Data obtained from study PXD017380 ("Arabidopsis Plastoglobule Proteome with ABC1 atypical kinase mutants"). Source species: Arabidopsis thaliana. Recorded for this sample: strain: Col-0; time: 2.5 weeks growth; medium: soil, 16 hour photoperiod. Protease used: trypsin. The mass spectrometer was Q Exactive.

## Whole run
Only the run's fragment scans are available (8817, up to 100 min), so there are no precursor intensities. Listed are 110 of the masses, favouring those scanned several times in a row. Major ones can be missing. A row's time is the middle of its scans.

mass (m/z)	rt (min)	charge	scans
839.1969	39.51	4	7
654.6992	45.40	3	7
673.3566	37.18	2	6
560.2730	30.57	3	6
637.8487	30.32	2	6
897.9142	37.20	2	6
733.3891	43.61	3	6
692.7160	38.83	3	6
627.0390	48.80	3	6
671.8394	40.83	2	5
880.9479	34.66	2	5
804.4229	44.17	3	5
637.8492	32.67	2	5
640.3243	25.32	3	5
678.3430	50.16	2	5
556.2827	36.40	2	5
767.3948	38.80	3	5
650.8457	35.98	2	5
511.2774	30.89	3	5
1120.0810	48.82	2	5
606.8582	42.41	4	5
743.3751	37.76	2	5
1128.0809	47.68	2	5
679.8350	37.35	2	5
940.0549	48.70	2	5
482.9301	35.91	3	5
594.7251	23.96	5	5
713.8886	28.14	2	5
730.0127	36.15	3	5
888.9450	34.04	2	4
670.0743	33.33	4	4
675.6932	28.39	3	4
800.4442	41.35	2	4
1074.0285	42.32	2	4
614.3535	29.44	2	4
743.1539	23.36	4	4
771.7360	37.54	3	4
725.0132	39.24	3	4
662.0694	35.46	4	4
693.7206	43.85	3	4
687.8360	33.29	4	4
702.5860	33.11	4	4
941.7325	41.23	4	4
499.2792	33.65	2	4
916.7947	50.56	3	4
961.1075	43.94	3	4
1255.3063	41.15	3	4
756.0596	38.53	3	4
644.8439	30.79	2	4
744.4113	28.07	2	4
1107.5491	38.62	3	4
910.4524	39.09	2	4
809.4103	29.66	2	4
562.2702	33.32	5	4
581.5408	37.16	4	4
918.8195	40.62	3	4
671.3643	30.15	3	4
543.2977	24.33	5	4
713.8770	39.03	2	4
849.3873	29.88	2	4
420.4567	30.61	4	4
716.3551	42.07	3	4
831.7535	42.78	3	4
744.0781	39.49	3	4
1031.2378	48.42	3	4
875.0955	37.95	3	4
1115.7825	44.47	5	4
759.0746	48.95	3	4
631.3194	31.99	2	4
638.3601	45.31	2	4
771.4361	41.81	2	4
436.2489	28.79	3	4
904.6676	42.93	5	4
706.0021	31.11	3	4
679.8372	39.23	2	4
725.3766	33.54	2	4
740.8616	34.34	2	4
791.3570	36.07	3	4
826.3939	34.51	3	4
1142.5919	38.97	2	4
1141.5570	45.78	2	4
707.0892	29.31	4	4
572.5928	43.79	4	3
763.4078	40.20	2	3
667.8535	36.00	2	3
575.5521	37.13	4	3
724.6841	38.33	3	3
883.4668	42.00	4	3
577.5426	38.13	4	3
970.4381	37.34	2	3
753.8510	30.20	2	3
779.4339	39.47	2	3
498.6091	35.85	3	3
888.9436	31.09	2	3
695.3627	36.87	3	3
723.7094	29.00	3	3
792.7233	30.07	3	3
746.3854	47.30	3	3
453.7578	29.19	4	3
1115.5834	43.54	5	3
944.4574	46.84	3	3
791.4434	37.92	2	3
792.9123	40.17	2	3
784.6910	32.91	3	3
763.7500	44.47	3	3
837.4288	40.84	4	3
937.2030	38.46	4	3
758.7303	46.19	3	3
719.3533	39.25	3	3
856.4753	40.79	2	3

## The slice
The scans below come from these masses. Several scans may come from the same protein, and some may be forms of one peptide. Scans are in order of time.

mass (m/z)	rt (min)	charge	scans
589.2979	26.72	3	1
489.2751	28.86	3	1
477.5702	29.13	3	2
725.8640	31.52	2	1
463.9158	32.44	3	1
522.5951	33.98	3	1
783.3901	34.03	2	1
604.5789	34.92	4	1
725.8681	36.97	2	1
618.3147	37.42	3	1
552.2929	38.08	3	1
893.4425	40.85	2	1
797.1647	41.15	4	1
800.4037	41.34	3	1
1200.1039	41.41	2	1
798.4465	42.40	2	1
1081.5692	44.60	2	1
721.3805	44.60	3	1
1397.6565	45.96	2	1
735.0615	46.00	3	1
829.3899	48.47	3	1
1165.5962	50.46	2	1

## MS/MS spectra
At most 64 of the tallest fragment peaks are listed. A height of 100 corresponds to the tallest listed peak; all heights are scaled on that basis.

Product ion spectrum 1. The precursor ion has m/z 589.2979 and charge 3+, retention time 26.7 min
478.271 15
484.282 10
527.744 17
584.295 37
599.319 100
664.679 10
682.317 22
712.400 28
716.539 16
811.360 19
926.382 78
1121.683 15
Rank 1: AGANLTALPFTSSSEGSR 0.60
Protein: RNA-directed DNA polymerase (AXX17_At3g35370, A0A178VPB6), if the peptide is right
Marked peaks: 527.744 [y10^2], 584.295 [y11^2], 599.319 [b7], 712.400 [b8]

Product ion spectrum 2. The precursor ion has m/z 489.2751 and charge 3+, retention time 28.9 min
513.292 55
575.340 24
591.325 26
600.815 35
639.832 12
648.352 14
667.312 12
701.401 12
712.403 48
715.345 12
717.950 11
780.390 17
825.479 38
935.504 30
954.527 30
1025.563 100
Rank 1: AVNGVAEIHSEIVK 0.99
Protein: Alpha-glucan phosphorylase 1 (PHS1, Q9LIB2)
Marked peaks: 513.292 [y9^2], 575.340 [y5], 591.325 [y11^2], 639.832 [y12-NH3^2], 648.352 [y12^2], 712.403 [y6], 825.479 [y7], 954.527 [y8], 1025.563 [y9]

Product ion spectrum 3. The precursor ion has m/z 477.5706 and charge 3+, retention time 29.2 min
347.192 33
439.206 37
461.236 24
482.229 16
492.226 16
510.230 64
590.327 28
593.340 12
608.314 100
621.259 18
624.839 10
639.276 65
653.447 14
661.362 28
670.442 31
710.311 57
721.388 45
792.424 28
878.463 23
Rank 1: HTEAAEALFNAEK 0.99
Protein: Alpha-glucan phosphorylase 1 (PHS1, Q9LIB2)
Marked peaks: 347.192 [y3], 461.236 [y4], 492.226 [b5-H2O], 510.230 [b5], 621.259 [b6-H2O], 639.276 [b6], 710.311 [b7], 721.388 [y6], 792.424 [y7]

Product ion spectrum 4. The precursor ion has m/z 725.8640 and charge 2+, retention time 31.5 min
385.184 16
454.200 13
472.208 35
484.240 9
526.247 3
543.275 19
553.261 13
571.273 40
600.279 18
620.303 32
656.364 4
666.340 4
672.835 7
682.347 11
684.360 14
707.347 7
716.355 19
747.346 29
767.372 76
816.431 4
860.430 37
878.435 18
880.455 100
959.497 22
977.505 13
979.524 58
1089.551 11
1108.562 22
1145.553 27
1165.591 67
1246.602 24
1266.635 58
Rank 1: no confident match

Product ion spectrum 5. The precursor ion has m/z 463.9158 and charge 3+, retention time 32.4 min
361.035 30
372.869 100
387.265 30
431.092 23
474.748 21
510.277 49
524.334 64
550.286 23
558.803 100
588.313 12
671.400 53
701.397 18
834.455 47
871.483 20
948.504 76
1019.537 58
Rank 1: ATTPANYFHVLR 0.99
Protein: 2-oxoglutarate dehydrogenase, mitochondrial (At3g55410, F4IWV2)
Marked peaks: 372.869 [y9^3], 387.265 [y3], 474.748 [y7^2], 510.277 [y8^2], 524.334 [y4], 550.286 [y9-NH3^2], 558.803 [y9^2], 671.400 [y5], 834.455 [y6], 948.504 [y7], 1019.537 [y8]

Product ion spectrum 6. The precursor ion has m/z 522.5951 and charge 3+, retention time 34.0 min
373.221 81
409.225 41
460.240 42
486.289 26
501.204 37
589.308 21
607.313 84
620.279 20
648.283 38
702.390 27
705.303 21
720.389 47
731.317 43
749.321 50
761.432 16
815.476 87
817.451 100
Rank 1: YHAEFTPLFSPEK 0.99
Protein: Alpha-glucan phosphorylase 1 (PHS1, Q9LIB2)
Marked peaks: 409.225 [y7^2], 460.240 [y4], 501.204 [b4], 589.308 [y5-H2O], 607.313 [y5], 620.279 [a5], 648.283 [b5], 702.390 [y6-H2O], 720.389 [y6], 731.317 [b6-H2O], 749.321 [b6], 817.451 [y7]

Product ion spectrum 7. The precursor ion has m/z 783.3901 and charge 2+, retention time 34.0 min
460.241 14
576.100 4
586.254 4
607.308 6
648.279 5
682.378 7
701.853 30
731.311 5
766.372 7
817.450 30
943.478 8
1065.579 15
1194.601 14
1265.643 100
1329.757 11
Same neutral mass as scan 6, at another charge and at about the same time. Recurring here: that scan's b5, y4, y5 and y7.
Rank 1: YHAEFTPLFSPEK 0.99
Protein: Alpha-glucan phosphorylase 1 (PHS1, Q9LIB2)
Marked peaks: 460.241 [y4], 607.308 [y5], 648.279 [b5], 701.853 [y12^2], 731.311 [b6-H2O], 817.450 [y7], 1065.579 [y9], 1194.601 [y10], 1265.643 [y11]

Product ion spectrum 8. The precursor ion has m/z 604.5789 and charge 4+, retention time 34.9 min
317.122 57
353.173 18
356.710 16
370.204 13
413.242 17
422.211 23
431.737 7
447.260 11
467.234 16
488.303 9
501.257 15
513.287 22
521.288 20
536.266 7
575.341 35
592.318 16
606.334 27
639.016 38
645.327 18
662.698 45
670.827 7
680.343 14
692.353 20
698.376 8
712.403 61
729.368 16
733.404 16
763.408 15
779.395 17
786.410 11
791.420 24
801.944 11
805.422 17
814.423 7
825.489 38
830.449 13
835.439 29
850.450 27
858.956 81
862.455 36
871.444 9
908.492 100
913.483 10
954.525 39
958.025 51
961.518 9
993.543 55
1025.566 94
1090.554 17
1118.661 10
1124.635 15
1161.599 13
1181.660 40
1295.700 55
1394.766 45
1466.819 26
Compared with scan 2, the neutral mass is about 949.48 Da heavier. Recurring here: that scan's y5, y6, y7, y8, y9 and y9^2.
Rank 1: MANLAVVGGHAVNGVAEIHSEIVK 0.99
Protein: Alpha-glucan phosphorylase 1 (PHS1, Q9LIB2)
Marked peaks: 413.242 [y7^2], 467.234 [b10-NH3^2], 488.303 [y4], 501.257 [b5], 513.287 [y9^2], 575.341 [y5], 639.016 [y19^3], 662.698 [y20^3], 712.403 [y6], 733.404 [y14^2], 801.944 [y15^2], 825.489 [y7], 830.449 [y16^2], 850.450 [y17-NH3^2], 858.956 [y17^2], 908.492 [y18^2], 954.525 [y8], 958.025 [y19^2], 993.543 [y20^2], 1025.566 [y9], 1124.635 [y10], 1181.660 [y11], 1295.700 [y12], 1394.766 [y13]

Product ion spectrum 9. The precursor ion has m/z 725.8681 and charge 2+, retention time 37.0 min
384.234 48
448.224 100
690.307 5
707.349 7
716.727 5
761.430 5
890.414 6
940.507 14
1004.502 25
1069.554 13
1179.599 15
Rank 1: FGLEGGESLIPGM(ox)K 0.90
Protein: 2-oxoglutarate dehydrogenase, mitochondrial (At3g55410, F4IWV2)
Marked peaks: 448.224 [y4], 690.307 [b7], 761.430 [y7], 890.414 [b9], 940.507 [y10-CH4SO], 1004.502 [y10], 1069.554 [y11-CH4SO]

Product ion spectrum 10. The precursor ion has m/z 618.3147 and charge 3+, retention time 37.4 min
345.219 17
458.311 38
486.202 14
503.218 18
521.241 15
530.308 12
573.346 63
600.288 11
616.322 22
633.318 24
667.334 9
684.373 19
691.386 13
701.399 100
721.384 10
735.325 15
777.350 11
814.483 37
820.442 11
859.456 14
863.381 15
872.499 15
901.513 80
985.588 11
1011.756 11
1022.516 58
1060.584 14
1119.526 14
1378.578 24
Rank 1: QQYTLC(cam)SASLQDIVAR 0.90
Protein: Alpha-glucan phosphorylase 1 (PHS1, Q9LIB2)
Marked peaks: 458.311 [y4], 521.241 [b4], 573.346 [y5], 616.322 [b5-H2O], 684.373 [y6-NH3], 701.399 [y6], 814.483 [y7], 863.381 [b7-H2O], 901.513 [y8]

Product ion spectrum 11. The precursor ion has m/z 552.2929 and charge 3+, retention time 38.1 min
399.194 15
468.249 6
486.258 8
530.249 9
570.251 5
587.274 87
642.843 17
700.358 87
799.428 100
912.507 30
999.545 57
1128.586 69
Rank 1: AADLGVESIVIGMSHR 0.99
Protein: 2-oxoglutarate dehydrogenase, mitochondrial (At3g55410, F4IWV2)
Marked peaks: 530.249 [y4], 570.251 [y5-NH3], 587.274 [y5], 642.843 [y12^2], 700.358 [y6], 799.428 [y7], 912.507 [y8], 999.545 [y9], 1128.586 [y10]

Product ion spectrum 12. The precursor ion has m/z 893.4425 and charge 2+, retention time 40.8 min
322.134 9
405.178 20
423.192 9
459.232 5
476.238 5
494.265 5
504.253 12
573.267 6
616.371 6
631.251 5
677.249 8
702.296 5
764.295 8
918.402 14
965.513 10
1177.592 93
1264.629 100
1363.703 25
Rank 1: TGYTVSPDAMFDIQIK 0.90
Protein: Alpha-glucan phosphorylase 1 (PHS1, Q9LIB2)
Marked peaks: 322.134 [b3], 405.178 [b4-H2O], 423.192 [b4], 504.253 [b5-H2O], 616.371 [y5], 965.513 [y8], 1177.592 [y10], 1264.629 [y11], 1363.703 [y12]

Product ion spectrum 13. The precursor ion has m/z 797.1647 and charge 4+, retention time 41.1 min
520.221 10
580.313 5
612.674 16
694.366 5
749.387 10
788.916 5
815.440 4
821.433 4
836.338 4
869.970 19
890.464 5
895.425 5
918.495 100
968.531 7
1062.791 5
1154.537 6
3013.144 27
Rank 1: WGSTAFQNM(ox)LVVPPGSGIVHQVNLEYLGR 0.60
Protein: Aconitate hydratase 3, mitochondrial (ACO3, Q9SIB9) (or a close relative), if the peptide is right
Marked peaks: 580.313 [y16^3], 612.674 [y17^3], 821.433 [y15^2], 869.970 [y16^2], 918.495 [y17^2]

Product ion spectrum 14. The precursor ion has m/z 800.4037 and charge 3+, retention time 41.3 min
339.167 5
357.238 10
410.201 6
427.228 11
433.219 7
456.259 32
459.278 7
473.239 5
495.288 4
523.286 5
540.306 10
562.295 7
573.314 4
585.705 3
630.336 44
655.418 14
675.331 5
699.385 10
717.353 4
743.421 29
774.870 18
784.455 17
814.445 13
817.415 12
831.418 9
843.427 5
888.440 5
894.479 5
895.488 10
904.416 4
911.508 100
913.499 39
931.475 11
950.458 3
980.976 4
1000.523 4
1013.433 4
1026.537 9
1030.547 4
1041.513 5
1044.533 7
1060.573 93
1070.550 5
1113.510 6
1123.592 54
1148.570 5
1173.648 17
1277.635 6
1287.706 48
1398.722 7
Rank 1: LGFDLESVASQEPDPALGNGGLGR 0.90
Protein: Alpha-glucan phosphorylase 1 (PHS1, Q9LIB2)
Marked peaks: 456.259 [y10^2], 562.295 [y12^2], 573.314 [y6], 630.336 [y7], 675.331 [b6], 743.421 [y8], 814.445 [y9], 843.427 [b8-H2O], 894.479 [y10-NH3], 911.508 [y10], 1026.537 [y11], 1041.513 [y21^2], 1123.592 [y12]
Likely interfering peptide: AIQNLFEEGIQLPK (2+, m/z 800.44): 655.418 [y6], 784.455 [y7], 913.499 [y8], 1060.573 [y9], 1287.706 [y11]

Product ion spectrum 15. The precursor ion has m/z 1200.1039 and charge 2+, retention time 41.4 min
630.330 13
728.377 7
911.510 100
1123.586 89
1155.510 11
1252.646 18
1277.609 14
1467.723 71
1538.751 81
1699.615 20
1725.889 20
Same neutral mass as scan 14, in a different charge state and at about the same time. Shared peaks include scan 14's y7, y10 and y12.
Rank 1: LGFDLESVASQEPDPALGNGGLGR 0.90
Protein: Alpha-glucan phosphorylase 1 (PHS1, Q9LIB2)
Marked peaks: 630.330 [y7], 911.510 [y10], 1123.586 [y12], 1252.646 [y13], 1467.723 [y15], 1538.751 [y16]

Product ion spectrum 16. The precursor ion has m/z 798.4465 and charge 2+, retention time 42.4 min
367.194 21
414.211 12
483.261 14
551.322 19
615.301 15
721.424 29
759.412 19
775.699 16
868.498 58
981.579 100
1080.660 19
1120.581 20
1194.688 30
Rank 1: TGAATNVIFGLALGYK 0.90
Protein: Pyrophosphate-energized vacuolar membrane proton pump 1 (AVP1, P31414)
Marked peaks: 367.194 [y3], 551.322 [y5], 615.301 [b7], 721.424 [y7], 868.498 [y8], 981.579 [y9], 1080.660 [y10], 1194.688 [y11]

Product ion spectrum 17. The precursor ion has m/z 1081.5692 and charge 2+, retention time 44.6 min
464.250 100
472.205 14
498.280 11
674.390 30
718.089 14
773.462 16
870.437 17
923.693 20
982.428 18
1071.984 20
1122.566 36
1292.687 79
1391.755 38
Rank 1: WIGGEDIVAVAYDVPIPGYK 0.90
Protein: Alpha-glucan phosphorylase 1 (PHS1, Q9LIB2)
Marked peaks: 464.250 [y4], 674.390 [y6], 773.462 [y7], 870.437 [b8], 1122.566 [y10], 1292.687 [y12], 1391.755 [y13]

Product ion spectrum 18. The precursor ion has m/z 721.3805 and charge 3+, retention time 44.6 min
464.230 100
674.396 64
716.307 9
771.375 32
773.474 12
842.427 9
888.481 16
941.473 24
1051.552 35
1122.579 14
Rank 1: WIGGEDIVAVAYDVPIPGYK 0.90
Protein: Alpha-glucan phosphorylase 1 (PHS1, Q9LIB2)
Marked peaks: 674.396 [y6], 771.375 [b7], 888.481 [y8], 941.473 [b9], 1051.552 [y9], 1122.579 [y10]

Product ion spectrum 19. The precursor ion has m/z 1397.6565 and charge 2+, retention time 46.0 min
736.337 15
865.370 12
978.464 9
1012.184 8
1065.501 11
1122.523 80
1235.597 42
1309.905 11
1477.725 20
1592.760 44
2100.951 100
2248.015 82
Rank 1: FVGSGVFGSNSYDELIGSLEGNEGFGR 0.90
Protein: Alpha-glucan phosphorylase 1 (PHS1, Q9LIB2)
Marked peaks: 736.337 [y7], 865.370 [y8], 978.464 [y9], 1065.501 [y10], 1122.523 [y11], 1235.597 [y12], 1477.725 [y14], 1592.760 [y15], 2100.951 [y20], 2248.015 [y21]

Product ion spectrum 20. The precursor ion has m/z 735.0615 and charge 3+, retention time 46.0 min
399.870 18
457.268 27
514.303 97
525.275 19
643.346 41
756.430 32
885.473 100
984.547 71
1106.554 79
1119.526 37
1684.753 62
Rank 1: LGIVDGSPYGFLVELEGPNVK 0.90
Protein: Heat shock 70 kDa protein 17 (HSP70-17, F4JMJ1)
Marked peaks: 457.268 [y4], 514.303 [y5], 643.346 [y6], 756.430 [y7], 885.473 [y8], 984.547 [y9], 1106.554 [b11]

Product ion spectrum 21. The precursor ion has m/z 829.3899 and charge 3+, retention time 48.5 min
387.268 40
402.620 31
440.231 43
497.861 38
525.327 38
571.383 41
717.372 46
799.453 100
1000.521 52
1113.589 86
Rank 1: DGQEEAAEDWLELSNPWEIVR 0.60
Protein: Alpha-glucan phosphorylase 1 (PHS1, Q9LIB2), if the peptide is right
Marked peaks: 387.268 [y3], 799.453 [y6], 1000.521 [y8], 1113.589 [y9]

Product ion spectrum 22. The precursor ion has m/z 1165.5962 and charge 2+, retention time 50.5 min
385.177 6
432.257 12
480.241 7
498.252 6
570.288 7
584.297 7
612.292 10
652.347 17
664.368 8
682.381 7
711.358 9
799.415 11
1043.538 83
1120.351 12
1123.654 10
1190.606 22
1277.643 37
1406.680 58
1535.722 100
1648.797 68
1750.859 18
Rank 1: no confident match

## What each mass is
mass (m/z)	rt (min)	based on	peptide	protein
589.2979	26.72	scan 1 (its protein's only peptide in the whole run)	AGANLTALPFTSSSEGSR (uncertain)	RNA-directed DNA polymerase (A0A178VPB6), if the peptide is right (rests on one peptide)
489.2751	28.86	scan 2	AVNGVAEIHSEIVK	PHS1
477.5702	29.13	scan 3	HTEAAEALFNAEK	PHS1
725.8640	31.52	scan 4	not assigned	-
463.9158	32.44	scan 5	ATTPANYFHVLR	2-oxoglutarate dehydrogenase, mitochondrial (F4IWV2)
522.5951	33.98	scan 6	YHAEFTPLFSPEK	PHS1
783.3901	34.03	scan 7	YHAEFTPLFSPEK	PHS1
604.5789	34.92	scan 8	MANLAVVGGHAVNGVAEIHSEIVK	PHS1
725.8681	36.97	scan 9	FGLEGGESLIPGM(ox)K	2-oxoglutarate dehydrogenase, mitochondrial (F4IWV2)
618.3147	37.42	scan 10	QQYTLC(cam)SASLQDIVAR	PHS1
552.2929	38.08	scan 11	AADLGVESIVIGMSHR	2-oxoglutarate dehydrogenase, mitochondrial (F4IWV2)
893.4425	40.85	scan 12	TGYTVSPDAMFDIQIK	PHS1
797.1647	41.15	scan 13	WGSTAFQNM(ox)LVVPPGSGIVHQVNLEYLGR (uncertain)	ACO3 (or a close relative), if the peptide is right
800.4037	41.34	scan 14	LGFDLESVASQEPDPALGNGGLGR	PHS1
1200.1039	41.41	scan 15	LGFDLESVASQEPDPALGNGGLGR	PHS1
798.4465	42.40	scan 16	TGAATNVIFGLALGYK	AVP1
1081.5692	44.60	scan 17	WIGGEDIVAVAYDVPIPGYK	PHS1
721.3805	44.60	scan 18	WIGGEDIVAVAYDVPIPGYK	PHS1
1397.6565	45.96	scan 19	FVGSGVFGSNSYDELIGSLEGNEGFGR	PHS1
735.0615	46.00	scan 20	LGIVDGSPYGFLVELEGPNVK	HSP70-17
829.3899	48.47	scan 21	DGQEEAAEDWLELSNPWEIVR (uncertain)	PHS1, if the peptide is right
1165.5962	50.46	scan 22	not assigned	-

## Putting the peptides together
- Scans 2, 3, 6, 7, 8, 10, 12, 14, 15, 17, 18 and 19: 9 peptides of Alpha-glucan phosphorylase 1 (PHS1, Q9LIB2). These scans cover residues 102-114, 184-207, 285-304, 333-345, 366-381, 564-587, 677-692 and 870-896 of its 962 residues. Scan 21 may belong here too.
- Scans 5, 9 and 11: 3 peptides of 2-oxoglutarate dehydrogenase, mitochondrial (At3g55410, F4IWV2). These scans cover residues 263-276, 282-297 and 815-826 of its 1017 residues.